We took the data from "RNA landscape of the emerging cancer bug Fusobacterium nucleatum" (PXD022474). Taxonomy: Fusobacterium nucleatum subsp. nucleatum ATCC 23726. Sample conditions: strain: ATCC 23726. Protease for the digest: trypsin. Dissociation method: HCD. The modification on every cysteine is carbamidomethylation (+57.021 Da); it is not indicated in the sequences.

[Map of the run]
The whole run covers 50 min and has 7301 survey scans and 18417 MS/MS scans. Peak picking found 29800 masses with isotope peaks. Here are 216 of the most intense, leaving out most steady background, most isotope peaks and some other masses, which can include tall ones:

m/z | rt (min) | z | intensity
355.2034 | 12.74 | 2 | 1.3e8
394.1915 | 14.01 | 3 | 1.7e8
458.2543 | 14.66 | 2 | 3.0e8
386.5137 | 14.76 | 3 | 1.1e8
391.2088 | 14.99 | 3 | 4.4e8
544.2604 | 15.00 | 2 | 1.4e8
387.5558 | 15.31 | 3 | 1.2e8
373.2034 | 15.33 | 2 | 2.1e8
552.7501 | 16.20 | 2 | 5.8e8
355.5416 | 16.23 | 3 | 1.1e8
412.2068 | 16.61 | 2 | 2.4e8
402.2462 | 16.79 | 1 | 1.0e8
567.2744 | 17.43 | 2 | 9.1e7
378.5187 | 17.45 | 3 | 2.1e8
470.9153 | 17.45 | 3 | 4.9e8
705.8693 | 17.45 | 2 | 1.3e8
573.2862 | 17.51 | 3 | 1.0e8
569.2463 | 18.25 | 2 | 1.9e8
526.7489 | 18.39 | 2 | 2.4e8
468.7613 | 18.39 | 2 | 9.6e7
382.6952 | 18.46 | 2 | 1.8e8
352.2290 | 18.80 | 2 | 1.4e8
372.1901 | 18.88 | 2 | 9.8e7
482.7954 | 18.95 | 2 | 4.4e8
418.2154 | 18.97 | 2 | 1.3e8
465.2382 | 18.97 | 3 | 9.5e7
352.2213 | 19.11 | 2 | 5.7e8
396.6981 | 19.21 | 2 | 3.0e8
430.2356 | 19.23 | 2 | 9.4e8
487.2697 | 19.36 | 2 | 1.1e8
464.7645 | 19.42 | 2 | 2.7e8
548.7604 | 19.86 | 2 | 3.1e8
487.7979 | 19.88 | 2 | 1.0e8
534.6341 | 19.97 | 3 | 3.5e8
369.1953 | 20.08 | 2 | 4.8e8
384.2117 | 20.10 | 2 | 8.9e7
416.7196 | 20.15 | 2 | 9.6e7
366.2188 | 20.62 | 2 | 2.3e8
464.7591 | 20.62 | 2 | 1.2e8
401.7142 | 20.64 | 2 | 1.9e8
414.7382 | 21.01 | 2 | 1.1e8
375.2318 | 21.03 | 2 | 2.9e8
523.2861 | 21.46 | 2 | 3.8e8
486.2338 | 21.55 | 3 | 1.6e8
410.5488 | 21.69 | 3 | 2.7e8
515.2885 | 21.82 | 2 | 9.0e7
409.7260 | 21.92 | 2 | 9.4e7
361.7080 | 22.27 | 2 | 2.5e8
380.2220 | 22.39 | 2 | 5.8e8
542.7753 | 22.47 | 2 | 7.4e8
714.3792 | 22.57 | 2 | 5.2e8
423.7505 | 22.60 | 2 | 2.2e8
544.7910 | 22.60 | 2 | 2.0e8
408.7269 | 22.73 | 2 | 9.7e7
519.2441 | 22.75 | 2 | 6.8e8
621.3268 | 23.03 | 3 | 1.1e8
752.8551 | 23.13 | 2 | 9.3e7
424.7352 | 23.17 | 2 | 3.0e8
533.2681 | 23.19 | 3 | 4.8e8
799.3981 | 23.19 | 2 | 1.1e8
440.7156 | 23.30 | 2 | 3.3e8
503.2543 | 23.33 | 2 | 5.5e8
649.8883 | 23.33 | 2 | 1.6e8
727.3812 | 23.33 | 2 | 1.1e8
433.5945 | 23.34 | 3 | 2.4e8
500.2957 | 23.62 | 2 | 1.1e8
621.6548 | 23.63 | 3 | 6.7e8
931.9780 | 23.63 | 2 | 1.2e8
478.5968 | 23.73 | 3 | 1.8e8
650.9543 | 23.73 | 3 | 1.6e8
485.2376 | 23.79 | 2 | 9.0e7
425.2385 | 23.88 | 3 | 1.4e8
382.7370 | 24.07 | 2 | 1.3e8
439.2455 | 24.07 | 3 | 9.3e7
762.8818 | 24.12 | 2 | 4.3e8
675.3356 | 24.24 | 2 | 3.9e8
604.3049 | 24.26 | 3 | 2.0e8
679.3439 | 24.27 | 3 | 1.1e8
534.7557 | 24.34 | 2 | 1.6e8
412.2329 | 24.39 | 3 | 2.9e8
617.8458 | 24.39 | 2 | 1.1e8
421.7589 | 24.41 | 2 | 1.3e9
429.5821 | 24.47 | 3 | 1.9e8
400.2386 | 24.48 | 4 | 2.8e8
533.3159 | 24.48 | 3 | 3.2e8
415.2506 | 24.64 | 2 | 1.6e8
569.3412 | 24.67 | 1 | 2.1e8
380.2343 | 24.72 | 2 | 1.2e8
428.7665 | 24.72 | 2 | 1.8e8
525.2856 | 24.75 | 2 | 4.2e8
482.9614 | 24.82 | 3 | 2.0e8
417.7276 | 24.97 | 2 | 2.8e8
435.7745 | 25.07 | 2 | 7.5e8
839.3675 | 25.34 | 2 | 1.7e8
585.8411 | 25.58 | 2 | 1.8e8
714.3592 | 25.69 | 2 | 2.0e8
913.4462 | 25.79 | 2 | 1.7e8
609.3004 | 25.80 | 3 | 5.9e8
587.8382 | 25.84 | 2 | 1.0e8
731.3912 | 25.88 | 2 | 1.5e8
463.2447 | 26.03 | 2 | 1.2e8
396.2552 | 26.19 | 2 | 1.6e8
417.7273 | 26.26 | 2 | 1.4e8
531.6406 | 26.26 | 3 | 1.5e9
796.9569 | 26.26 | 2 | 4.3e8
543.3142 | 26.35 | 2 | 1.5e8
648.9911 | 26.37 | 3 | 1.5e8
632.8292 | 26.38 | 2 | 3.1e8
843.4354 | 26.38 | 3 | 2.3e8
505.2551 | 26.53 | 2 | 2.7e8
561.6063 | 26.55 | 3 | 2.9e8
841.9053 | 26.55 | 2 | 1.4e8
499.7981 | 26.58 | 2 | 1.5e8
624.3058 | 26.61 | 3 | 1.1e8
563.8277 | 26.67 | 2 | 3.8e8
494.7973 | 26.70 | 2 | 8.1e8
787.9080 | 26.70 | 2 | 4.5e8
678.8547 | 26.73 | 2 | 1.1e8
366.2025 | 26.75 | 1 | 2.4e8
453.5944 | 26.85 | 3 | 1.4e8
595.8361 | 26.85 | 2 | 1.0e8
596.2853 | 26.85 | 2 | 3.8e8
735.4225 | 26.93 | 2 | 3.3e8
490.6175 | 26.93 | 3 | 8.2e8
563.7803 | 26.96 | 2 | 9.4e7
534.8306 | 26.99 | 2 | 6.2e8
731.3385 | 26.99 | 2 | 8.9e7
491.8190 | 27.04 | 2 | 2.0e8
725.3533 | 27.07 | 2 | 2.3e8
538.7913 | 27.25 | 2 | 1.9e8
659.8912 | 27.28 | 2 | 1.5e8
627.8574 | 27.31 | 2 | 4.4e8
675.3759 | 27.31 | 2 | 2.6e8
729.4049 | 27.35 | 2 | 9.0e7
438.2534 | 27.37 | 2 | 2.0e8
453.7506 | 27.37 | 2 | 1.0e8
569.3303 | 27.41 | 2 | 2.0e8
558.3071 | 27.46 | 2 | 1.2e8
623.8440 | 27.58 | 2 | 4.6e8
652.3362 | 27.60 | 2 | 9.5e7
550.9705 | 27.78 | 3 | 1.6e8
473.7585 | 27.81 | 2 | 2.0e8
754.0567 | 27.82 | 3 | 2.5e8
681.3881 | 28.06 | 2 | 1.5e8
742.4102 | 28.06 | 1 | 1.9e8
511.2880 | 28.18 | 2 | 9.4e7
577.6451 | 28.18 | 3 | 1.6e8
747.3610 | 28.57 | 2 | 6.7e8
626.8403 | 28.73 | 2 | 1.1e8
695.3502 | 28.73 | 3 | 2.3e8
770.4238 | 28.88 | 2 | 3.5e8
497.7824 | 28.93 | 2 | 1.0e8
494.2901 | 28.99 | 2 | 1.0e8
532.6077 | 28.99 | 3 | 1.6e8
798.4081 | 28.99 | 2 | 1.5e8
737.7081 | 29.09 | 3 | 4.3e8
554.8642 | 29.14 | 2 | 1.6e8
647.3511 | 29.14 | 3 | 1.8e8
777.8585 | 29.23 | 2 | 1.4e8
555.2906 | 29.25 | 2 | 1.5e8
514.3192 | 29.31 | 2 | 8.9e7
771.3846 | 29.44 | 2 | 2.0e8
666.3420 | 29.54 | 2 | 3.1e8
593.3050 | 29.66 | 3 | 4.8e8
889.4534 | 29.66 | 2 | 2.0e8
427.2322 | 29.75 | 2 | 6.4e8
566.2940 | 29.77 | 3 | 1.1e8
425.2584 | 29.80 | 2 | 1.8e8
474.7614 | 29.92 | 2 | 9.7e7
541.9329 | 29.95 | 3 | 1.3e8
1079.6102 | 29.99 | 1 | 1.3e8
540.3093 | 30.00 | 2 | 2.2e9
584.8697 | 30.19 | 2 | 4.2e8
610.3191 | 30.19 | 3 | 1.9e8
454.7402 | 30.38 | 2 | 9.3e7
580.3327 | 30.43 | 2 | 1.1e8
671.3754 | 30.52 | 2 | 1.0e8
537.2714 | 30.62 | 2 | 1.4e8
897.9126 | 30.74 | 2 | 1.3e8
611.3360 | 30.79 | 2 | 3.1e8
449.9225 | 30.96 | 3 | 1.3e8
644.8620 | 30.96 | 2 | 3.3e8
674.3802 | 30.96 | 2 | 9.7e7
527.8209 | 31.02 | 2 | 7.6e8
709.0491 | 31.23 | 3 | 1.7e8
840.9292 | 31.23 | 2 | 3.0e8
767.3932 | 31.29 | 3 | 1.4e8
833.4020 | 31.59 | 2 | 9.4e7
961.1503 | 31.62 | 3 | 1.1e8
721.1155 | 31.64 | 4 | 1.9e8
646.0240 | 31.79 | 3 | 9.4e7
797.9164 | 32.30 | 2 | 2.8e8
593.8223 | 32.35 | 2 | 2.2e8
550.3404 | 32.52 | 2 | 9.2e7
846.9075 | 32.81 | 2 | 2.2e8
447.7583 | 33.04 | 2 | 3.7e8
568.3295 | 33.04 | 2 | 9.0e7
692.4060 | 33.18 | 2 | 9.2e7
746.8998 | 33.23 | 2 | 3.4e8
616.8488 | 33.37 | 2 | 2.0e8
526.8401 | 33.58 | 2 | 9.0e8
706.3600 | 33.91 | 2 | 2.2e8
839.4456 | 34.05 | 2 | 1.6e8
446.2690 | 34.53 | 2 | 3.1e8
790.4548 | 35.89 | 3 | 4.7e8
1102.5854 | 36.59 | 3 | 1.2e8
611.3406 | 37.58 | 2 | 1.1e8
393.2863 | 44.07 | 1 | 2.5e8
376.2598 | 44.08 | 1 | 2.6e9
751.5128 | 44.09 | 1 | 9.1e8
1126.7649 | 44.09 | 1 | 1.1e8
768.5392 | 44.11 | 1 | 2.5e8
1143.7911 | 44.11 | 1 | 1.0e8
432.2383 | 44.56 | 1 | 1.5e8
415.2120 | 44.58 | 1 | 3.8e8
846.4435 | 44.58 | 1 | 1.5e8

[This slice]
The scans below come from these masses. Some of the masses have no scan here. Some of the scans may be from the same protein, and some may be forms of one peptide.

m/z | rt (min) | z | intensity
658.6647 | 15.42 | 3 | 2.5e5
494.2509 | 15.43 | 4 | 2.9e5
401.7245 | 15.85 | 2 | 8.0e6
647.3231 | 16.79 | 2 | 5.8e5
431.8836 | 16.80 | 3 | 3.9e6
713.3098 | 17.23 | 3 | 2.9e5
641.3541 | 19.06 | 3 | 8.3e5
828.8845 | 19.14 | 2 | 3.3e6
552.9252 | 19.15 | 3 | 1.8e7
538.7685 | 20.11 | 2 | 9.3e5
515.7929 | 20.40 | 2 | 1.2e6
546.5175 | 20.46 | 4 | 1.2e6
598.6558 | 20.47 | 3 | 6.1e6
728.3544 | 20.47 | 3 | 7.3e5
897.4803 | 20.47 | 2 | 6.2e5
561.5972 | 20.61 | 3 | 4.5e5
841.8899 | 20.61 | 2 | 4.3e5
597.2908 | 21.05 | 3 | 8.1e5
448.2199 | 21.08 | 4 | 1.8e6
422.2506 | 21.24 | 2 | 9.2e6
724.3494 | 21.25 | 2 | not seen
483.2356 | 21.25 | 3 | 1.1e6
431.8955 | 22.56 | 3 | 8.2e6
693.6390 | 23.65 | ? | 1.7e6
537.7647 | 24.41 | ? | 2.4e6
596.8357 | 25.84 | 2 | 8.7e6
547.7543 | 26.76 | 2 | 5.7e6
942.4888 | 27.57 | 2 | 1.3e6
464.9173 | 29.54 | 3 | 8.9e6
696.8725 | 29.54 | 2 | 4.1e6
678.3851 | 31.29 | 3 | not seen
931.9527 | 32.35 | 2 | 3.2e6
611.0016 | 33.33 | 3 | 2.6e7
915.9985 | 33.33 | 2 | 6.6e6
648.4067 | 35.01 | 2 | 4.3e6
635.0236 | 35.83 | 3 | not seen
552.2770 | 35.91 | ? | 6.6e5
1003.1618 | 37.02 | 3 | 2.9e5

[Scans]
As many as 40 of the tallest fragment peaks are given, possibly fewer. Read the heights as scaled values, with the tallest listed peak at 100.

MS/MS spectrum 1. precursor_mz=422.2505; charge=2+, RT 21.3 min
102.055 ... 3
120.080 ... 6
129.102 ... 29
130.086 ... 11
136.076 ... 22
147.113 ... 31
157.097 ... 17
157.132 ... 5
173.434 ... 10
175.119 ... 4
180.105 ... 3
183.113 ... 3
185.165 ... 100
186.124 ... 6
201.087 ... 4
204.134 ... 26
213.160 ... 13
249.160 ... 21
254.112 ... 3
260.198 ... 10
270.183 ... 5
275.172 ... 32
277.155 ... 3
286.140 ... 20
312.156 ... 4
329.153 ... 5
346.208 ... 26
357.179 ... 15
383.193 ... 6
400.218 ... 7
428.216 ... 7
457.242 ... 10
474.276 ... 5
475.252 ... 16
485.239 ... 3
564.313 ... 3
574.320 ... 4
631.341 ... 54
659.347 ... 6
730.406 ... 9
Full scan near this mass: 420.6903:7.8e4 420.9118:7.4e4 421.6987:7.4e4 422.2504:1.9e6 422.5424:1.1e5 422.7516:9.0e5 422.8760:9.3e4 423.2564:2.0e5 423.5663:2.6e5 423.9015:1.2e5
Peptide: LVGVEAAGK
Match confidence: almost certain, 99%
Could also be: n/a
Peak labels:
| m/z | ion |
|---|---|
| 102.055 | immonium E |
| 129.102 | y1-18 |
| 130.086 | y1-17 |
| 147.113 | y1 |
| 157.097 | VG internal |
| 185.165 | a2 |
| 186.124 | y2-18 |
| 201.087 | EA internal |
| 204.134 | y2 |
| 213.160 | b2 |
| 270.183 | b3 |
| 275.172 | y3 |
| 286.140 | GVE internal |
| 346.208 | y4 |
| 357.179 | GVEA internal |
| 457.242 | y5-18 |
| 475.252 | y5 |
| 574.320 | y6 |
| 631.341 | y7 |
| 730.406 | y8 |

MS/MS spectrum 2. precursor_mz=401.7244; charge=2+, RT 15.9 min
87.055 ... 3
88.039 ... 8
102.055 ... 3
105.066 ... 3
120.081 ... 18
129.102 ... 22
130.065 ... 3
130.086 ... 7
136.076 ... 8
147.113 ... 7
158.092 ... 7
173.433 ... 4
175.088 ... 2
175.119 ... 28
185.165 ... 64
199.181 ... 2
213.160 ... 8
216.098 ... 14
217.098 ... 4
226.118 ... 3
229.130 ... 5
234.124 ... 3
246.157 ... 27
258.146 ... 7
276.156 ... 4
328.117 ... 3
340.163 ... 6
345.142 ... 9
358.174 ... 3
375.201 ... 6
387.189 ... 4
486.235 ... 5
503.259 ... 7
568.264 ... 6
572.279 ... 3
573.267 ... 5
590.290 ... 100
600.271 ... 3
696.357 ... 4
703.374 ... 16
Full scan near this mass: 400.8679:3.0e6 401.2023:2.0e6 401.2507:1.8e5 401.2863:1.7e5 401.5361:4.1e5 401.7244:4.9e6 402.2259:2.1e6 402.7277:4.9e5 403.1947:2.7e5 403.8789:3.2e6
Peptide: VISQEAR
Match confidence: almost certain, 99%
Could also be: n/a
Peak labels:
| m/z | ion |
|---|---|
| 102.055 | immonium E |
| 158.092 | y1-17 |
| 175.119 | y1 |
| 185.165 | a2 |
| 213.160 | b2 |
| 216.098 | SQ internal |
| 229.130 | y2-17 |
| 246.157 | y2 |
| 345.142 | SQE internal |
| 358.174 | y3-17 |
| 375.201 | y3 |
| 486.235 | y4-17 |
| 503.259 | y4 |
| 572.279 | y5-18 |
| 573.267 | y5-17 |
| 590.290 | y5 |
| 703.374 | y6 |

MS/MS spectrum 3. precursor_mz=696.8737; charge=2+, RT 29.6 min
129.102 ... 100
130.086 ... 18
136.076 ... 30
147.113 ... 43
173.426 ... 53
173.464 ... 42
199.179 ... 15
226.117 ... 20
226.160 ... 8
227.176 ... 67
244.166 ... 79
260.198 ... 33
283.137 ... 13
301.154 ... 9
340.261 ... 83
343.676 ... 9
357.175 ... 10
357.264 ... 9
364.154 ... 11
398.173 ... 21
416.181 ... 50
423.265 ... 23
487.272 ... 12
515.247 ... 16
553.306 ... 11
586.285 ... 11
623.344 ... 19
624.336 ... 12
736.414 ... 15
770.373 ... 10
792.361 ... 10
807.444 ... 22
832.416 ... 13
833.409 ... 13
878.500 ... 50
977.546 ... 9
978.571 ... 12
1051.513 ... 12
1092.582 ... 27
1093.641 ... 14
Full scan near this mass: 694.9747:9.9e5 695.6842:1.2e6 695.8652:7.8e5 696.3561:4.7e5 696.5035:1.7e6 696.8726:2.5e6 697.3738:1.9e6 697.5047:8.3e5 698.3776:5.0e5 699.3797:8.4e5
Peptide: GDKDVAAIAEYLK
Match confidence: almost certain, 99%
Could also be: n/a
Peak labels:
| m/z | ion |
|---|---|
| 129.102 | y1-18 |
| 130.086 | y1-17 |
| 136.076 | immonium Y |
| 147.113 | y1 |
| 260.198 | y2 |
| 283.137 | b3-18 |
| 301.154 | b3 |
| 357.175 | DVAA internal |
| 364.154 | AEY internal |
| 398.173 | b4-18 |
| 416.181 | b4 |
| 423.265 | y3 |
| 515.247 | b5 |
| 586.285 | b6 |
| 623.344 | y5 |
| 736.414 | y6 |
| 878.500 | y8 |
| 1092.582 | y10 |

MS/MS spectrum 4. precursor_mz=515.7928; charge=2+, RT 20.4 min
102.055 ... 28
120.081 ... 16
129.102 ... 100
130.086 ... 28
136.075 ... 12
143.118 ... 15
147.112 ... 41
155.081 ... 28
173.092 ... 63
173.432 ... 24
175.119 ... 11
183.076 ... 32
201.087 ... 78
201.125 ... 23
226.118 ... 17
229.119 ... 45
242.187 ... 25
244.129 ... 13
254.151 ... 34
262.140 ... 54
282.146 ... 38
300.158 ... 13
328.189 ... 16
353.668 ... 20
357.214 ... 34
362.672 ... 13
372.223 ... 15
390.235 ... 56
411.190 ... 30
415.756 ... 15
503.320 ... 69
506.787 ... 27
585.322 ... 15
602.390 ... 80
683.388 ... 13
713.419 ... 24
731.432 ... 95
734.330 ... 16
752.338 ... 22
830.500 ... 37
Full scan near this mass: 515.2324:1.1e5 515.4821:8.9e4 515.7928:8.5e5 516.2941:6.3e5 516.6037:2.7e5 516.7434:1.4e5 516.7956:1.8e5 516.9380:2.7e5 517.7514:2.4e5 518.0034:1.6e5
Peptide: EAVEVLKDK
Match confidence: almost certain, 99%
Could also be: n/a
Peak labels:
| m/z | ion |
|---|---|
| 102.055 | a1 |
| 129.102 | y1-18 |
| 130.086 | y1-17 |
| 147.112 | y1 |
| 173.092 | a2 |
| 183.076 | b2-18 |
| 201.087 | b2 |
| 201.125 | VE-28 internal |
| 229.119 | VE internal |
| 242.187 | LK internal |
| 244.129 | y2-18 |
| 262.140 | y2 |
| 282.146 | b3-18 |
| 300.158 | b3 |
| 328.189 | VEV internal |
| 357.214 | y6-18(2+) |
| 372.223 | y3-18 |
| 390.235 | y3 |
| 411.190 | b4-18 |
| 415.756 | y7(2+) |
| 503.320 | y4 |
| 506.787 | parent-18(2+) |
| 602.390 | y5 |
| 713.419 | y6-18 |
| 731.432 | y6 |
| 830.500 | y7 |

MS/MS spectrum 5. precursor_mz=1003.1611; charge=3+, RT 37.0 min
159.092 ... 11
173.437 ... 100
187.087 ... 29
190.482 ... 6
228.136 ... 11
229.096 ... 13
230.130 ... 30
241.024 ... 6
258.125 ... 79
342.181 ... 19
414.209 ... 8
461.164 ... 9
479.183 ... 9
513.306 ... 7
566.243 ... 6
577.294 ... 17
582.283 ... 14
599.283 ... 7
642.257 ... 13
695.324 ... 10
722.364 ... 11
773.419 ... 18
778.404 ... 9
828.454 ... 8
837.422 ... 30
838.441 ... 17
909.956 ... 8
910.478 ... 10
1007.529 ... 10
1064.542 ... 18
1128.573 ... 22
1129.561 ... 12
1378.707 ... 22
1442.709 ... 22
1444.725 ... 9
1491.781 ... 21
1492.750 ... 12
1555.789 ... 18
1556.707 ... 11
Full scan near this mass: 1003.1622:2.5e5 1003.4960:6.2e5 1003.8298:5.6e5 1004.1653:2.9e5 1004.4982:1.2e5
Peptide: AWINNIDDTFYVLGSAVGPHPYPSM(+15.99)VK
Match confidence: about even, 60%
Could also be: n/a
Peak labels:
| m/z | ion |
|---|---|
| 159.092 | immonium W |
| 228.136 | AVG internal |
| 230.130 | a2 |
| 258.125 | b2 |
| 513.306 | y5-64 |
| 577.294 | y5 |
| 599.283 | b5 |
| 722.364 | y6-18 |
| 773.419 | y7-64 |
| 778.404 | y15(2+) |
| 837.422 | y7 |
| 910.478 | y8-64 |
| 1007.529 | y9-64 |
| 1378.707 | y14-64 |
| 1442.709 | y14 |
| 1555.789 | y15 |

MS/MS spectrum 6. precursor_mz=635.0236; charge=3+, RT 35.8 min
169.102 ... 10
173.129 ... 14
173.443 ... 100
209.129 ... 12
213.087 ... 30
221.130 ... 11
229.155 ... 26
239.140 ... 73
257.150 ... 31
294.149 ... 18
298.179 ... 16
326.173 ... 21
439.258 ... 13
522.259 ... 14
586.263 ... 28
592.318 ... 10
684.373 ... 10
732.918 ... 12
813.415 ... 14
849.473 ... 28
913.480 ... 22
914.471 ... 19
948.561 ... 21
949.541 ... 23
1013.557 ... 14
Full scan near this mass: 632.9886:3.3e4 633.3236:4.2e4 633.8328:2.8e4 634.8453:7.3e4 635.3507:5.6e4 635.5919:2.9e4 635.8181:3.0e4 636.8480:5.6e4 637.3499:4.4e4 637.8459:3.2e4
Peptide: (+26.02)-EGIIPAIESSHALAEVIK
Match confidence: about even, 40%
Could also be: n/a
Peak labels:
| m/z | ion |
|---|---|
| 213.087 | b2 |
| 298.179 | a3 |
| 326.173 | b3 |
| 439.258 | b4 |
| 592.318 | y11(2+) |
| 684.373 | y13(2+) |
| 732.918 | y14(2+) |
| 813.415 | b16-18(2+) |
| 849.473 | b8 |
| 949.541 | y9-18 |

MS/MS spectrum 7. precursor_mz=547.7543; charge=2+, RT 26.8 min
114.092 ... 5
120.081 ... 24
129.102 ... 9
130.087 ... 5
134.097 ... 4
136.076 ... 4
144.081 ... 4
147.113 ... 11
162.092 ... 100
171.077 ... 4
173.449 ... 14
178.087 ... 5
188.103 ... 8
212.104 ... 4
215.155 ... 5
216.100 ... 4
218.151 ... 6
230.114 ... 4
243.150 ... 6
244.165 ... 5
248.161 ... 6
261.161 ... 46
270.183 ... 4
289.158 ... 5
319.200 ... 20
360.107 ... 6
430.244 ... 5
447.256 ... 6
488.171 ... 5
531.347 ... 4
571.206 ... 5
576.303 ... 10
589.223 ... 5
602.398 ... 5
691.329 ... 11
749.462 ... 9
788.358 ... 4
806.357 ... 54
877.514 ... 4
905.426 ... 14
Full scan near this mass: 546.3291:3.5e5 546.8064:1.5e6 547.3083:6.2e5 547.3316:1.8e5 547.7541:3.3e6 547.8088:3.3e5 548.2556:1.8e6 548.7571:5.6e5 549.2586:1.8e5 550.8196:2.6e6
Peptide: unknown

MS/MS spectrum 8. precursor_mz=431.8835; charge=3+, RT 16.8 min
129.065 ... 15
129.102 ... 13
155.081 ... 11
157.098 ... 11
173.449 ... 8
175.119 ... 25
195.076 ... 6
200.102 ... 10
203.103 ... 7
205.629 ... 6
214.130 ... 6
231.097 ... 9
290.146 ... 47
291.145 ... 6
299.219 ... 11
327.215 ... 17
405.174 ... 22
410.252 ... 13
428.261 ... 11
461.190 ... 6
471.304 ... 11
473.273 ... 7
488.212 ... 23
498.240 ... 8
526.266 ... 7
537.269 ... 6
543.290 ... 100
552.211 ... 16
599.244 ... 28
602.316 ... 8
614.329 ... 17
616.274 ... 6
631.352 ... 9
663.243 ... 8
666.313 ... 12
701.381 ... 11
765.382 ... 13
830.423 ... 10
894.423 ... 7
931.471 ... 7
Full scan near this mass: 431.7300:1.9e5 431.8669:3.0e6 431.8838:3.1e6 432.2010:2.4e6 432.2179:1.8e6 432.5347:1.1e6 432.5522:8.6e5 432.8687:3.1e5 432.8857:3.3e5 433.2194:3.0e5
Peptide: VGAATEVEM(+15.99)KDK
Match confidence: highly likely, 90%
Could also be: n/a
Peak labels:
| m/z | ion |
|---|---|
| 129.102 | a2 |
| 157.098 | b2 |
| 473.273 | y4-64 |
| 498.240 | y8(2+) |
| 537.269 | y4 |
| 602.316 | y5-64 |
| 666.313 | y5 |
| 701.381 | y6-64 |
| 765.382 | y6 |
| 830.423 | y7-64 |
| 894.423 | y7 |
| 931.471 | y8-64 |
Likely co-fragmented peptide: RGLTDAQM(+15.99)DDR, charge 3, m/z 431.87; its peaks: y1 175.119, b2 214.130, y2 290.146, b3 327.215, y3 405.174, b4 428.261, b5 543.290, y4 552.211, b6 614.329

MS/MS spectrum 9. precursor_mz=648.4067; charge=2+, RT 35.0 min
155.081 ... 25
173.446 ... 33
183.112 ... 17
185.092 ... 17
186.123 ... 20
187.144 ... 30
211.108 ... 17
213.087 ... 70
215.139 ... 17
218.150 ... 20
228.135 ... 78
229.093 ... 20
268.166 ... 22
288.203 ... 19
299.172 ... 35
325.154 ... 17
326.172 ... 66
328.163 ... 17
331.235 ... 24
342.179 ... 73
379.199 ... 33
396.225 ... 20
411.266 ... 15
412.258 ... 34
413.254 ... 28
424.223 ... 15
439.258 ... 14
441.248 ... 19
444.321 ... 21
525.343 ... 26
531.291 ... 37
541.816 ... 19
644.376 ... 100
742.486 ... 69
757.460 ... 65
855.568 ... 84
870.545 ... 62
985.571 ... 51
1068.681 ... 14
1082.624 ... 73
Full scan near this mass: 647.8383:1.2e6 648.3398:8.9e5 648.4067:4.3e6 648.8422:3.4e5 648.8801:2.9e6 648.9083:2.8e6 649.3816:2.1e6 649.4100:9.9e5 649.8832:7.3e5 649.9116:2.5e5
Peptide: LNNVIGQILLAK
Match confidence: almost certain, 99%
Could also be: n/a
Peak labels:
| m/z | ion |
|---|---|
| 211.108 | b2-17 |
| 218.150 | y2 |
| 228.135 | b2 |
| 299.172 | IGQ internal |
| 325.154 | b3-17 |
| 328.163 | NNV internal |
| 331.235 | y3 |
| 342.179 | b3 |
| 412.258 | IGQI internal |
| 413.254 | a4 |
| 424.223 | b4-17 |
| 441.248 | b4 |
| 444.321 | y4 |
| 742.486 | y7 |
| 855.568 | y8 |
| 1068.681 | y10 |
Likely co-fragmented peptide: LTPDLILNELR, charge 2, m/z 648.88; its peaks: b2 215.139, y2 288.203, y4 531.291, y5 644.376, y6 757.460, y7 870.545, y8 985.571, y9 1082.624

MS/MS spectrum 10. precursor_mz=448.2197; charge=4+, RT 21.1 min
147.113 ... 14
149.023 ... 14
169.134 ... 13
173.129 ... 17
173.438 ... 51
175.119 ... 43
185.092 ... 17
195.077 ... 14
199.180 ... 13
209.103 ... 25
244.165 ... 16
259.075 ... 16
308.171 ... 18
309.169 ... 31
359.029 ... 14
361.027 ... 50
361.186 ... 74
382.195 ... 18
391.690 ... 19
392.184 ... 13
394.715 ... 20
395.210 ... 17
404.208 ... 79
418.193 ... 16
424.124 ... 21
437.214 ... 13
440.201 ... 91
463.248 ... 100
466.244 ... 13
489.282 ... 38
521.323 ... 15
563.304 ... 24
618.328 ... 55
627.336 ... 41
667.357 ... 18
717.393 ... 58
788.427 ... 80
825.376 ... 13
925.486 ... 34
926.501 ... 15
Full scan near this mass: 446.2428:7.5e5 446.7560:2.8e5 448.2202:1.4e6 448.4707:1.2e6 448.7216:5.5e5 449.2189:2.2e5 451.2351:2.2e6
Peptide: M(+15.99)EM(+15.99)LGATVHAVEKGER
Match confidence: almost certain, 99%
Could also be: n/a
Peak labels:
| m/z | ion |
|---|---|
| 175.119 | y1 |
| 209.103 | HA internal |
| 259.075 | b2-18 |
| 308.171 | VHA internal |
| 309.169 | y8(3+) |
| 361.186 | y3 |
| 394.715 | y7(2+) |
| 424.124 | b3 |
| 437.214 | HAVE internal |
| 463.248 | y8(2+) |
| 489.282 | y4 |
| 563.304 | y10(2+) |
| 618.328 | y5 |
| 627.336 | y12(2+) |
| 717.393 | y6 |
| 788.427 | y7 |
| 925.486 | y8 |

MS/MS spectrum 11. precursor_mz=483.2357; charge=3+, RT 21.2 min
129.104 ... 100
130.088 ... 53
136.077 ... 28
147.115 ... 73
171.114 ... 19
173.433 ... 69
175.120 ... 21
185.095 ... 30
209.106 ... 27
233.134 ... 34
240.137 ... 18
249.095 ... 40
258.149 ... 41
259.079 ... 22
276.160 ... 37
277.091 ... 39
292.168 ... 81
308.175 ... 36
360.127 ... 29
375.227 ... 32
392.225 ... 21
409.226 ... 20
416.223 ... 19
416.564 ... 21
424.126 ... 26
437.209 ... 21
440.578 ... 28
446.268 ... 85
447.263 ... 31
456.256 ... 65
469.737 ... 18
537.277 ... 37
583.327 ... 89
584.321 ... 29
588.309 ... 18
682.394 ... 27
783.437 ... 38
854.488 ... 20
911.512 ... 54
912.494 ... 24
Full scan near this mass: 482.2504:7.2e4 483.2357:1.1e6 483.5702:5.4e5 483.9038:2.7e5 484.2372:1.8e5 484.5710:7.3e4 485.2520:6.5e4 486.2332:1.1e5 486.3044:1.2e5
Relative to scan 10, this peptide measures about 342.16 Da lighter. The peaks in common include that scan's b3. Shifted by that mass: scan 10's y4 to 147.115 (y1 here), y5 to 276.160 (y2 here), y6 to 375.227 (y3 here), y7 to 446.268 (y4 here), y8 to 583.327 (y5 here).
Peptide: M(+15.99)EM(+15.99)LGATVHAVEK
Match confidence: almost certain, 99%
Could also be: n/a
Peak labels:
| m/z | ion |
|---|---|
| 129.104 | y1-18 |
| 130.088 | y1-17 |
| 147.115 | y1 |
| 171.114 | LG internal |
| 209.106 | HA internal |
| 249.095 | a2 |
| 258.149 | y2-18 |
| 259.079 | b2-18 |
| 276.160 | y2 |
| 277.091 | b2 |
| 292.168 | y5(2+) |
| 308.175 | VHA internal |
| 360.127 | b3-64 |
| 375.227 | y3 |
| 392.225 | y7(2+) |
| 409.226 | ATVH internal |
| 424.126 | b3 |
| 446.268 | y4 |
| 456.256 | y9(2+) |
| 583.327 | y5 |
| 682.394 | y6 |
| 783.437 | y7 |
| 854.488 | y8 |
| 911.512 | y9 |

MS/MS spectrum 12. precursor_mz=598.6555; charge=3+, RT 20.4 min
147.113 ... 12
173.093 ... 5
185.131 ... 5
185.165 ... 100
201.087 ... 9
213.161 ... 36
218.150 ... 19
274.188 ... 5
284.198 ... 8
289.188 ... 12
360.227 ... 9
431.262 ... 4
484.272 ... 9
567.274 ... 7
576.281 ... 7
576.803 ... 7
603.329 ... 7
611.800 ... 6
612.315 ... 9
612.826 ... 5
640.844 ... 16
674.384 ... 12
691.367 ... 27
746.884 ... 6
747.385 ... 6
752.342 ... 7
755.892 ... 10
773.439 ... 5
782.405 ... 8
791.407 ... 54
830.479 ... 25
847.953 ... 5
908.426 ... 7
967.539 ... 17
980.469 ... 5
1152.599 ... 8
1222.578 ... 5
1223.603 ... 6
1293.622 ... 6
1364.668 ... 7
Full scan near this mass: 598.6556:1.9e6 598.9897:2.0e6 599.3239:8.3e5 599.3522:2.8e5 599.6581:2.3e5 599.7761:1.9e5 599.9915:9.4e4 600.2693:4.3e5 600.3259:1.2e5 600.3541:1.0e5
Peptide: VIAETGAGQHGVATAAAAAK
Match confidence: almost certain, 99%
Could also be: n/a
Peak labels:
| m/z | ion |
|---|---|
| 147.113 | y1 |
| 173.093 | AT internal |
| 185.165 | a2 |
| 201.087 | AE internal |
| 213.161 | b2 |
| 218.150 | y2 |
| 284.198 | b3 |
| 289.188 | y3 |
| 360.227 | y4 |
| 431.262 | y5 |
| 484.272 | y11(2+) |
| 576.803 | y13(2+) |
| 603.329 | y14-18(2+) |
| 640.844 | y15(2+) |
| 674.384 | y8 |
| 691.367 | y16(2+) |
| 746.884 | y17-18(2+) |
| 747.385 | y17-17(2+) |
| 755.892 | y17(2+) |
| 782.405 | y18-18(2+) |
| 791.407 | y18(2+) |
| 830.479 | y10 |
| 847.953 | y19(2+) |
| 967.539 | y11 |
| 1152.599 | y13 |

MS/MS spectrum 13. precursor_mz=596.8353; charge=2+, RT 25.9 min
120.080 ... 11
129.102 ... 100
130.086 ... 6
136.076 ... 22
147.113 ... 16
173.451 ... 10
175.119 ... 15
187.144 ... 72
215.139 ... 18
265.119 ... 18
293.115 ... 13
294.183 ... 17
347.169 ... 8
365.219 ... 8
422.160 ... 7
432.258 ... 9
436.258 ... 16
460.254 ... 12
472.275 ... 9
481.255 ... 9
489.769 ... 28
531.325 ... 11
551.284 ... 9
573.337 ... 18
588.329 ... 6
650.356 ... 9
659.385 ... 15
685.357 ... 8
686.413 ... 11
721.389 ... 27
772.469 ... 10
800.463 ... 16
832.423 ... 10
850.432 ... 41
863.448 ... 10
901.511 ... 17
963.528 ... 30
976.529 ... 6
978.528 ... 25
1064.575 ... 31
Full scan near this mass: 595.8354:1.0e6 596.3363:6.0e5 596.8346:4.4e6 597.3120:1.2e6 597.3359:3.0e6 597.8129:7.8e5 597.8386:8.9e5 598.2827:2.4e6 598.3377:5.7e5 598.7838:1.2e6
Peptide: TLKEAVDAAFK
Match confidence: almost certain, 99%
Could also be: n/a
Peak labels:
| m/z | ion |
|---|---|
| 120.080 | immonium F |
| 129.102 | y1-18 |
| 130.086 | y1-17 |
| 147.113 | y1 |
| 187.144 | a2 |
| 215.139 | b2 |
| 294.183 | y2 |
| 365.219 | y3 |
| 436.258 | y4 |
| 472.275 | b4 |
| 481.255 | y9-17(2+) |
| 489.769 | y9(2+) |
| 551.284 | y5 |
| 650.356 | y6 |
| 721.389 | y7 |
| 832.423 | y8-18 |
| 850.432 | y8 |
| 978.528 | y9 |

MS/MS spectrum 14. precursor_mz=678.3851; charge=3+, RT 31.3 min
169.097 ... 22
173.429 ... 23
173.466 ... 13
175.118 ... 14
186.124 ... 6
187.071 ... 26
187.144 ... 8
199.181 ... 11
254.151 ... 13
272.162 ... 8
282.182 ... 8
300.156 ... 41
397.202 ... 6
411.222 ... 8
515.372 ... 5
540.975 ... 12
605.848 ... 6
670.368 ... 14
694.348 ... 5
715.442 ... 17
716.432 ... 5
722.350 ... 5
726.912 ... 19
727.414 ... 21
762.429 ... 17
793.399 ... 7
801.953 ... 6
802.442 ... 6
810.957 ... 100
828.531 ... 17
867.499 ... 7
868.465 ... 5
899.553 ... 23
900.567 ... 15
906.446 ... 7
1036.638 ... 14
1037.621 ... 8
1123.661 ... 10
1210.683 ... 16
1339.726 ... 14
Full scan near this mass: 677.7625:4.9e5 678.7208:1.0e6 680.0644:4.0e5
Peptide: EGIIPAIESSHALAEVIKR
Match confidence: almost certain, 99%
Could also be: n/a
Peak labels:
| m/z | ion |
|---|---|
| 169.097 | PA internal |
| 175.118 | y1 |
| 187.071 | b2 |
| 272.162 | a3 |
| 282.182 | IPA internal |
| 300.156 | b3 |
| 411.222 | PAIE internal |
| 515.372 | y4 |
| 605.848 | y11(2+) |
| 670.368 | y12(2+) |
| 715.442 | y6 |
| 726.912 | y13(2+) |
| 727.414 | y13(2+) 13C |
| 762.429 | y14(2+) |
| 801.953 | y15-18(2+) |
| 802.442 | y15-17(2+) |
| 810.957 | y15(2+) |
| 828.531 | y7 |
| 867.499 | y16(2+) |
| 899.553 | y8 |
| 1036.638 | y9 |
| 1123.661 | y10 |
| 1210.683 | y11 |
| 1339.726 | y12 |

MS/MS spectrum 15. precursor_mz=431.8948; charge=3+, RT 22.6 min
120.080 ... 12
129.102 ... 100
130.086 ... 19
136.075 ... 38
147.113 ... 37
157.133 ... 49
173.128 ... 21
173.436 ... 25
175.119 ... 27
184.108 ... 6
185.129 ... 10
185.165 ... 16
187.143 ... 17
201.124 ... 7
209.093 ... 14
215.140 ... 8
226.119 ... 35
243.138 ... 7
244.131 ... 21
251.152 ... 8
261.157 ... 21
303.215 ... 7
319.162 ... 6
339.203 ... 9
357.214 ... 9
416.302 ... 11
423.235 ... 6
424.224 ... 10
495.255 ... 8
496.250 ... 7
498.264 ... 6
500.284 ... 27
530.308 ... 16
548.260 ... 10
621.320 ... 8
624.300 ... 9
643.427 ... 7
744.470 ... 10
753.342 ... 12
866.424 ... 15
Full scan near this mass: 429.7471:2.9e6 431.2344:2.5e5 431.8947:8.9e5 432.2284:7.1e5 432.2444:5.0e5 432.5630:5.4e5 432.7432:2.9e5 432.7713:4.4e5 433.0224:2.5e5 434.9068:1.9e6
Peptide: ALDKLEEAYNK
Match confidence: almost certain, 99%
Could also be: n/a
Peak labels:
| m/z | ion |
|---|---|
| 129.102 | y1-18 |
| 130.086 | y1-17 |
| 136.075 | immonium Y |
| 147.113 | y1 |
| 157.133 | a2 |
| 185.129 | b2 |
| 244.131 | y2-17 |
| 261.157 | y2 |
| 357.214 | LDK internal |
| 424.224 | y3 |
| 495.255 | y4 |
| 624.300 | y5 |
| 753.342 | y6 |
| 866.424 | y7 |

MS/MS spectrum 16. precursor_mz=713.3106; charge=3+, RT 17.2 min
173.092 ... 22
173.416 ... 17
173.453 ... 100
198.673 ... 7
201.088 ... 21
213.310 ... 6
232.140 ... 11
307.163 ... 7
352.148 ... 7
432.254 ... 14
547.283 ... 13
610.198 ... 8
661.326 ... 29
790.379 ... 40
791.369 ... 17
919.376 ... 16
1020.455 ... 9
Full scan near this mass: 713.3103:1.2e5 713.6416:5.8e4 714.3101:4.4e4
Peptide: AETNDKSEEDTQENDSIGR
Match confidence: highly likely, 90%
Could also be: n/a
Peak labels:
| m/z | ion |
|---|---|
| 173.092 | a2 |
| 201.088 | b2 |
| 232.140 | y2 |
| 432.254 | y4 |
| 547.283 | y5 |
| 661.326 | y6 |
| 790.379 | y7 |

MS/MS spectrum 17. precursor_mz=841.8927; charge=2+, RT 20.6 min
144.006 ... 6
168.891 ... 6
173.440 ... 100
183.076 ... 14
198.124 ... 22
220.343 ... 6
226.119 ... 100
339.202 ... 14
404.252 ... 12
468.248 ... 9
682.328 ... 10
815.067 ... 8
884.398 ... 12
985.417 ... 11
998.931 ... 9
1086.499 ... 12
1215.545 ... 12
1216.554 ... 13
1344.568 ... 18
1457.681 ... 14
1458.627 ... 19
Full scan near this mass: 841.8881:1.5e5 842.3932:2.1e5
Peptide: (+26.02)-AQIEETTSDYDKEK
Match confidence: more likely than not, 80%
Could also be: n/a
Peak labels:
| m/z | ion |
|---|---|
| 198.124 | a2 |
| 226.119 | b2 |
| 339.202 | b3 |
| 404.252 | y3 |
| 468.248 | b4 |
| 682.328 | y5 |
| 884.398 | y7 |
| 1086.499 | y9 |
| 1215.545 | y10 |
| 1216.554 | y10 13C |
| 1344.568 | y11 |
| 1457.681 | y12 |

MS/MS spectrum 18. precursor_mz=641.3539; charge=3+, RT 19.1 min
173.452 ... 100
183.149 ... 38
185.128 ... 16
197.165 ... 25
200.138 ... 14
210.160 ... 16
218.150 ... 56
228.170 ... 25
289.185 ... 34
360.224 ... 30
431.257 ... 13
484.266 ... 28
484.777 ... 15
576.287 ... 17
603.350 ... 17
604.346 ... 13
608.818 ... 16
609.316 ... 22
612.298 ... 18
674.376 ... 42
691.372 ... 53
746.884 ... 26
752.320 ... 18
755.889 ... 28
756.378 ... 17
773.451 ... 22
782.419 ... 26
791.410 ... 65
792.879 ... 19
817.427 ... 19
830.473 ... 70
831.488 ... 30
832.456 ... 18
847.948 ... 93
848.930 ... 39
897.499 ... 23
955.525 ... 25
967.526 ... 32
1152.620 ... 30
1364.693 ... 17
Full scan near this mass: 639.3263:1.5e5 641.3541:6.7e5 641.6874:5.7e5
Compared with scan 12, the neutral mass is about 128.10 Da heavier. Shared peaks include that scan's y10, y11, y11(2+), y13, y16(2+), y17(2+), y18(2+) and y19(2+).
Peptide: KVIAETGAGQHGVATAAAAAK
Match confidence: almost certain, 99%
Could also be: n/a
Peak labels:
| m/z | ion |
|---|---|
| 185.128 | IA internal |
| 200.138 | y2-18 |
| 210.160 | b2-18 |
| 218.150 | y2 |
| 228.170 | b2 |
| 289.185 | y3 |
| 360.224 | y4 |
| 431.257 | y5 |
| 484.266 | y11(2+) |
| 603.350 | y7 |
| 674.376 | y8 |
| 691.372 | y16(2+) |
| 746.884 | y17-18(2+) |
| 755.889 | y17(2+) |
| 773.451 | y9 |
| 791.410 | y18(2+) |
| 817.427 | b18(2+) |
| 830.473 | y10 |
| 847.948 | y19(2+) |
| 955.525 | b10 |
| 967.526 | y11 |
| 1152.620 | y13 |
| 1364.693 | y16-17 |

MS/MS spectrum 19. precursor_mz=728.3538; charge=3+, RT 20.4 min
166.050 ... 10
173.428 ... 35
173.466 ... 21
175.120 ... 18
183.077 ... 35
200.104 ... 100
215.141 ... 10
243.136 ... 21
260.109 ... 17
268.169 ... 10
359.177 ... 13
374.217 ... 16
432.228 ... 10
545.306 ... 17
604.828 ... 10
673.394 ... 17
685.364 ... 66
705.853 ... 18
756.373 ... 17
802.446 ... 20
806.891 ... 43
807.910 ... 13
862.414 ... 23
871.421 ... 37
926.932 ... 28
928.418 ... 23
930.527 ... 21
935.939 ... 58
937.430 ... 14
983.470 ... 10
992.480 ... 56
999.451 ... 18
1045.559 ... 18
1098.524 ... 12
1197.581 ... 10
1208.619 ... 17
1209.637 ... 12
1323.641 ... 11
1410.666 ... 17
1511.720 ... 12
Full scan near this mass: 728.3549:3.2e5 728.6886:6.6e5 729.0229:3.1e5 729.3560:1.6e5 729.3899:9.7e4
Peptide: AQIEETTSDYDKEKLQER
Match confidence: almost certain, 99%
Could also be: n/a
Peak labels:
| m/z | ion |
|---|---|
| 175.120 | y1 |
| 183.077 | b2-17 |
| 200.104 | b2 |
| 215.141 | IE-28 internal |
| 243.136 | IE internal |
| 432.228 | y3 |
| 545.306 | y4 |
| 604.828 | y9(2+) |
| 673.394 | y5 |
| 705.853 | y11(2+) |
| 756.373 | y12(2+) |
| 802.446 | y6 |
| 806.891 | y13(2+) |
| 862.414 | y14-18(2+) |
| 871.421 | y14(2+) |
| 926.932 | y15-18(2+) |
| 930.527 | y7 |
| 935.939 | y15(2+) |
| 983.470 | y16-18(2+) |
| 992.480 | y16(2+) |
| 1045.559 | y8 |
| 1208.619 | y9 |
| 1323.641 | y10 |
| 1410.666 | y11 |
| 1511.720 | y12 |

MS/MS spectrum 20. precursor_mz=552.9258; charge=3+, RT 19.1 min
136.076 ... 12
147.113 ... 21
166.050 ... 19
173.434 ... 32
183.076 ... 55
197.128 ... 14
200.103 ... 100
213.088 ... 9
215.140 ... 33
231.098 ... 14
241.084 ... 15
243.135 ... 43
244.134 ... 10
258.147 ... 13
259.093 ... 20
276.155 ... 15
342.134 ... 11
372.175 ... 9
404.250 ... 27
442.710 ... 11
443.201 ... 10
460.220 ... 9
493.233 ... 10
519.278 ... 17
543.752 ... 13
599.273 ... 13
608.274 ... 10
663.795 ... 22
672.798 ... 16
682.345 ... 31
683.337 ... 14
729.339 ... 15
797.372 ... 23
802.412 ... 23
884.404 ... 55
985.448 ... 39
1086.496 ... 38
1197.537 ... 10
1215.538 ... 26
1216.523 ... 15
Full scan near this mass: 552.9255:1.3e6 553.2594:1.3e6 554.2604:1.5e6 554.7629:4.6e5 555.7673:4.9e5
Relative to scan 19, the neutral mass is about 526.28 Da lighter. Shared peaks include scan 19's b2. Shifted by that mass: scan 19's y5 to 147.113 (y1 here), y6 to 276.155 (y2 here), y7 to 404.250 (y3 here), y8 to 519.278 (y4 here), y9 to 682.345 (y5 here).
Peptide: AQIEETTSDYDKEK
Match confidence: almost certain, 99%
Could also be: n/a
Peak labels:
| m/z | ion |
|---|---|
| 136.076 | immonium Y |
| 147.113 | y1 |
| 183.076 | b2-17 |
| 200.103 | b2 |
| 213.088 | ET-18 internal |
| 215.140 | IE-28 internal |
| 231.098 | ET internal |
| 241.084 | EE-18 internal |
| 243.135 | IE internal |
| 258.147 | y2-18 |
| 259.093 | EE internal |
| 276.155 | y2 |
| 372.175 | IEE internal |
| 404.250 | y3 |
| 442.710 | y7(2+) |
| 493.233 | y8(2+) |
| 519.278 | y4 |
| 543.752 | y9(2+) |
| 599.273 | y10-18(2+) |
| 608.274 | y10(2+) |
| 663.795 | y11-18(2+) |
| 672.798 | y11(2+) |
| 682.345 | y5 |
| 729.339 | y12(2+) |
| 797.372 | y6 |
| 884.404 | y7 |
| 985.448 | y8 |
| 1086.496 | y9 |
| 1197.537 | y10-18 |
| 1215.538 | y10 |

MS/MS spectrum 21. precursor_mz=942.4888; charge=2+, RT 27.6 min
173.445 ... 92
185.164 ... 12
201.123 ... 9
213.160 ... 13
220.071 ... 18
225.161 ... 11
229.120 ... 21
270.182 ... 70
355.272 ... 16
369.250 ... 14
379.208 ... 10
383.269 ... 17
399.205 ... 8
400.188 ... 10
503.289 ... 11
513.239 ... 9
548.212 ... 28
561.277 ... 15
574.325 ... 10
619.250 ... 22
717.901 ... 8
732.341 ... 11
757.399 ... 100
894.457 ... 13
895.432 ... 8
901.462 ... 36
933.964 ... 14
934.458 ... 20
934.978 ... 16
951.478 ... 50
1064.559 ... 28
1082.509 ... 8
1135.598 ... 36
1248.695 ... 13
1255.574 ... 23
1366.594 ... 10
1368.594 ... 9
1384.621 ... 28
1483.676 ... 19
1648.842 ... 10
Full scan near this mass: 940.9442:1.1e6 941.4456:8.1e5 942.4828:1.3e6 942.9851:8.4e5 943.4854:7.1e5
Peptide: unidentified

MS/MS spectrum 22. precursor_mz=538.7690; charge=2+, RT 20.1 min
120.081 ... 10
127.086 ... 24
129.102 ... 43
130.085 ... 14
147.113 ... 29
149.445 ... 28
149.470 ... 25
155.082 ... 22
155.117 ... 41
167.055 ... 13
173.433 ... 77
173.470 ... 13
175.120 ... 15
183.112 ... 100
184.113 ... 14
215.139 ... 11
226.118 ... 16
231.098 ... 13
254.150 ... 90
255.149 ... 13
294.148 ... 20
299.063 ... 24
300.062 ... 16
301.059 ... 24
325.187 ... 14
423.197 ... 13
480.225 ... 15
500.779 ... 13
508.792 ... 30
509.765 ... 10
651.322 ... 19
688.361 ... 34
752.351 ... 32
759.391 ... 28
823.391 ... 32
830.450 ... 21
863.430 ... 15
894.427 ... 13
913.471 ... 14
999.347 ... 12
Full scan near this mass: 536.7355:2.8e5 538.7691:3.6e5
Peptide: (+26.02)-VGAATEVEM(+15.99)K
Match confidence: highly likely, 90%
Could also be: n/a
Peak labels:
| m/z | ion |
|---|---|
| 129.102 | y1-18 |
| 130.085 | y1-17 |
| 147.113 | y1 |
| 155.117 | a2 |
| 183.112 | b2 |
| 254.150 | b3 |
| 294.148 | y2 |
| 325.187 | b4 |
| 423.197 | y3 |
| 752.351 | y6 |
| 759.391 | y7-64 |
| 823.391 | y7 |
| 894.427 | y8 |

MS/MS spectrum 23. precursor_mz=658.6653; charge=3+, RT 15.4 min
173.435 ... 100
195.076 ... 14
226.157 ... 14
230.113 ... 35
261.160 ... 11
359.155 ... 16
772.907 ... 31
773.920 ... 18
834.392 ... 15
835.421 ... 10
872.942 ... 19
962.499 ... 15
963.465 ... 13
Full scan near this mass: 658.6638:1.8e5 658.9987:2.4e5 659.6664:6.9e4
Peptide: TQEAPKEEVKETQNTNK
Match confidence: highly likely, 90%
Could also be: n/a
Peak labels:
| m/z | ion |
|---|---|
| 226.157 | PK internal |
| 230.113 | b2 |
| 261.160 | y2 |
| 359.155 | b3 |
| 772.907 | y13(2+) |
| 834.392 | y7 |
| 872.942 | y15(2+) |
| 962.499 | y8 |

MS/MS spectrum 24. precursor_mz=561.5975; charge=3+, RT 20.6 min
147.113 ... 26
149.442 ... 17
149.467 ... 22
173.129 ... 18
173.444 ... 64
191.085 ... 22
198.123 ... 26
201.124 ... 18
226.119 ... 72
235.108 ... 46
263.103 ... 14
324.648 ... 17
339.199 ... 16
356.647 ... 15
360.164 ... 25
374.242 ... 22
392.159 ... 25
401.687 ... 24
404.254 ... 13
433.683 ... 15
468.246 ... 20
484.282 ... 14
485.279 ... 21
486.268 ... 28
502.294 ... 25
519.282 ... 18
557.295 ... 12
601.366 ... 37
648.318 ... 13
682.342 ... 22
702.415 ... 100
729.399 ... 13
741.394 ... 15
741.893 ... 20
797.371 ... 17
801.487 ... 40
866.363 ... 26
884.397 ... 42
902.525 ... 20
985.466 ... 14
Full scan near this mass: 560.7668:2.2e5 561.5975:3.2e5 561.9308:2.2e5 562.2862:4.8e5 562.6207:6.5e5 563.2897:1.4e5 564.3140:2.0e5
Compared with scan 20, the neutral mass is about 26.02 Da heavier. The peaks in common include that scan's y1, y3, y4, y5, y6, y7 and y8. Shifted by that mass: scan 20's b2 to 226.119.
Peptide: (+26.02)-AQIEETTSDYDKEK
Match confidence: highly likely, 90%
Could also be: n/a
Peak labels:
| m/z | ion |
|---|---|
| 147.113 | y1 |
| 198.123 | a2 |
| 226.119 | b2 |
| 339.199 | b3 |
| 404.254 | y3 |
| 468.246 | b4 |
| 519.282 | y4 |
| 682.342 | y5 |
| 797.371 | y6 |
| 884.397 | y7 |
| 985.466 | y8 |

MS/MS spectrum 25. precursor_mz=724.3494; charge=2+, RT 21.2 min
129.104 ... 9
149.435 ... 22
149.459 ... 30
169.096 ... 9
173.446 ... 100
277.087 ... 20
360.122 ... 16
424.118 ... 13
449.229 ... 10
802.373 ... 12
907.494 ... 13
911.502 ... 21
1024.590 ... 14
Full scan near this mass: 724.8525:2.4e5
Same neutral mass as scan 11, in a different charge state and at about the same time. Recurring here: that scan's b2, b3 and y9.
Peptide: M(+15.99)EM(+15.99)LGATVHAVEK
Match confidence: highly likely, 90%
Could also be: n/a
Peak labels:
| m/z | ion |
|---|---|
| 129.104 | y1-18 |
| 277.087 | b2 |
| 360.122 | b3-64 |
| 424.118 | b3 |
| 911.502 | y9 |
| 1024.590 | y10 |

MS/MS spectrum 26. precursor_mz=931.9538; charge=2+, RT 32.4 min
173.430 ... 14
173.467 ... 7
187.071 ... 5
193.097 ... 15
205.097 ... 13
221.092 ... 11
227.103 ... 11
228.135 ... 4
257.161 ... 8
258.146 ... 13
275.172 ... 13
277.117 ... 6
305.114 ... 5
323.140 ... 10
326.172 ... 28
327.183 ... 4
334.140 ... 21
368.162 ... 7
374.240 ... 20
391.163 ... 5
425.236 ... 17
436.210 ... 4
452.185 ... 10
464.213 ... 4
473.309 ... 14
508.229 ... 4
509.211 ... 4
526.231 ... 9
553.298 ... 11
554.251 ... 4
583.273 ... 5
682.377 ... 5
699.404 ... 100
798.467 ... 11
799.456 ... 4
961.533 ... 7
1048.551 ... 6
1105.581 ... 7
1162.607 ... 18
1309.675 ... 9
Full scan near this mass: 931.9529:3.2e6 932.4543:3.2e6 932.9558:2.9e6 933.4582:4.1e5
Peptide: GYFGEFGGSYVPEVVQK
Match confidence: almost certain, 99%
Could also be: n/a
Peak labels:
| m/z | ion |
|---|---|
| 187.071 | GE internal |
| 193.097 | a2 |
| 205.097 | FG internal |
| 221.092 | b2 |
| 227.103 | PE internal |
| 228.135 | VQ internal |
| 257.161 | y2-18 |
| 258.146 | y2-17 |
| 275.172 | y2 |
| 277.117 | EF internal |
| 326.172 | VPE internal |
| 334.140 | FGE internal |
| 368.162 | b3 |
| 374.240 | y3 |
| 391.163 | GEFG internal |
| 425.236 | VPEV internal |
| 473.309 | y4 |
| 553.298 | y10(2+) |
| 682.377 | y6-17 |
| 699.404 | y6 |
| 798.467 | y7 |
| 961.533 | y8 |
| 1105.581 | y10 |
| 1162.607 | y11 |
| 1309.675 | y12 |

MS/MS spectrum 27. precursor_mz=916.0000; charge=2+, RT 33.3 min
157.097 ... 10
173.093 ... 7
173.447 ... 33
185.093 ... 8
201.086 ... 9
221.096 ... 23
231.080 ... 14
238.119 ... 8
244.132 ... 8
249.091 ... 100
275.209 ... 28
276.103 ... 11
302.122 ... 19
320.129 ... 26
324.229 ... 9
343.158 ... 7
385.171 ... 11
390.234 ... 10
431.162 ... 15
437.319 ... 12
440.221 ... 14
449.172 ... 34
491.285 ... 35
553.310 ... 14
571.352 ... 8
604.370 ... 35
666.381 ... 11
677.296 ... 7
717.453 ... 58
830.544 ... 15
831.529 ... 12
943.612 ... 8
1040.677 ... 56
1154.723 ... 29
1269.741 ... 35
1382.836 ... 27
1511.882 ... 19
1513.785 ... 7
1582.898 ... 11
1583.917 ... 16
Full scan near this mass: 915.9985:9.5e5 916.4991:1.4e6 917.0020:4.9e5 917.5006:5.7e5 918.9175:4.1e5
Peptide: M(+15.99)TAELDNPLILLTDKK
Match confidence: almost certain, 99%
Could also be: n/a
Peak labels:
| m/z | ion |
|---|---|
| 173.093 | TA internal |
| 185.093 | b2-64 |
| 201.086 | AE internal |
| 221.096 | a2 |
| 231.080 | b2-18 |
| 244.132 | DK internal |
| 249.091 | b2 |
| 275.209 | y2 |
| 302.122 | b3-18 |
| 320.129 | b3 |
| 324.229 | PLI internal |
| 385.171 | b4-64 |
| 390.234 | y3 |
| 431.162 | b4-18 |
| 449.172 | b4 |
| 491.285 | y4 |
| 604.370 | y5 |
| 717.453 | y6 |
| 830.544 | y7 |
| 943.612 | y8 |
| 1040.677 | y9 |
| 1154.723 | y10 |
| 1269.741 | y11 |
| 1382.836 | y12 |
| 1511.882 | y13 |
| 1582.898 | y14 |

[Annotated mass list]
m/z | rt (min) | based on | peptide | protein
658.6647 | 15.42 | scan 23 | TQEAPKEEVKETQNTNK | fruA
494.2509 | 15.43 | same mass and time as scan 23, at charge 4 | TQEAPKEEVKETQNTNK | fruA
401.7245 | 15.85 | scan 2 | VISQEAR | trpB
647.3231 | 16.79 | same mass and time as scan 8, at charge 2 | VGAATEVEM(+15.99)KDK | groEL
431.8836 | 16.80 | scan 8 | VGAATEVEM(+15.99)KDK | groEL
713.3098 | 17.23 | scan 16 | AETNDKSEEDTQENDSIGR | fruA
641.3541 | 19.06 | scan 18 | KVIAETGAGQHGVATAAAAAK | trpB
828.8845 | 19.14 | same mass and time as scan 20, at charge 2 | AQIEETTSDYDKEK | a variant or close relative of groEL
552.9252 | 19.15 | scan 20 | AQIEETTSDYDKEK | a variant or close relative of groEL
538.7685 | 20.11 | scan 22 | (+26.02)-VGAATEVEM(+15.99)K | groEL
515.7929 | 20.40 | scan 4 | EAVEVLKDK | groEL
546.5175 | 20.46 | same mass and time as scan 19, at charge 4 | AQIEETTSDYDKEKLQER | a variant or close relative of groEL
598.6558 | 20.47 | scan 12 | VIAETGAGQHGVATAAAAAK | trpB
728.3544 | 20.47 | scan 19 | AQIEETTSDYDKEKLQER | a variant or close relative of groEL
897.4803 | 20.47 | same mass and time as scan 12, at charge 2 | VIAETGAGQHGVATAAAAAK | trpB
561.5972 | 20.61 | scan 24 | (+26.02)-AQIEETTSDYDKEK | a variant or close relative of groEL
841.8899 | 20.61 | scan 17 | (+26.02)-AQIEETTSDYDKEK (uncertain) | a variant or close relative of groEL, if the peptide is right
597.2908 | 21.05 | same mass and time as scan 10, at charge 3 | M(+15.99)EM(+15.99)LGATVHAVEKGER | trpB
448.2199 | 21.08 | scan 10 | M(+15.99)EM(+15.99)LGATVHAVEKGER | trpB
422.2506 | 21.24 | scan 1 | LVGVEAAGK | trpB
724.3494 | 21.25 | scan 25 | M(+15.99)EM(+15.99)LGATVHAVEK | trpB
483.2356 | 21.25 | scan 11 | M(+15.99)EM(+15.99)LGATVHAVEK | trpB
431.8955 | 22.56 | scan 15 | ALDKLEEAYNK | trpB
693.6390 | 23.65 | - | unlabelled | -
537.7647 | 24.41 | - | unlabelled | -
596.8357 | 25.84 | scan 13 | TLKEAVDAAFK | trpB
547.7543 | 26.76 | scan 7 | unlabelled | -
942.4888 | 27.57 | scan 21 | unlabelled | -
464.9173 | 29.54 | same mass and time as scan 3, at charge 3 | GDKDVAAIAEYLK | trpB
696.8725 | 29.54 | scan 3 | GDKDVAAIAEYLK | trpB
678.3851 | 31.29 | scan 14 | EGIIPAIESSHALAEVIKR | trpB
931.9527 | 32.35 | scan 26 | GYFGEFGGSYVPEVVQK | trpB
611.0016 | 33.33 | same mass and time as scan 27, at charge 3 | M(+15.99)TAELDNPLILLTDKK | groEL
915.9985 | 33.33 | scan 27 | M(+15.99)TAELDNPLILLTDKK | groEL
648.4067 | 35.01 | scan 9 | LNNVIGQILLAK | trpB
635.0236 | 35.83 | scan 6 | (+26.02)-EGIIPAIESSHALAEVIK (only a guess) | trpB, if the peptide is right
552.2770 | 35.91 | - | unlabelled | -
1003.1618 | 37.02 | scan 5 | AWINNIDDTFYVLGSAVGPHPYPSM(+15.99)VK (uncertain) | trpB, if the peptide is right

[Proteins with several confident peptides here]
- Scans 1, 2, 3, 9, 10, 11, 12, 13, 14, 15, 18, 25 and 26: 12 peptides of Tryptophan synthase beta chain (trpB, D5R9Y6). These scans cover residues 31-58, 113-124, 130-150, 174-200, 232-238, 277-285, 368-386 and 404-416 of its 419 residues. Scans 5 and 6 may belong here too.
- Scans 4, 8, 19, 20, 22, 24 and 27: 6 peptides of Chaperonin GroEL (groEL, Q8R5X7) or of its close relatives. Scan 17 may belong here too.
- Scans 16 and 23: 2 peptides of Phosphoenolpyruvate-dependent sugar phosphotransferase system, EIIA 2 (fruA, D5RB98). These scans cover residues 153-169 and 275-293 of its 623 residues.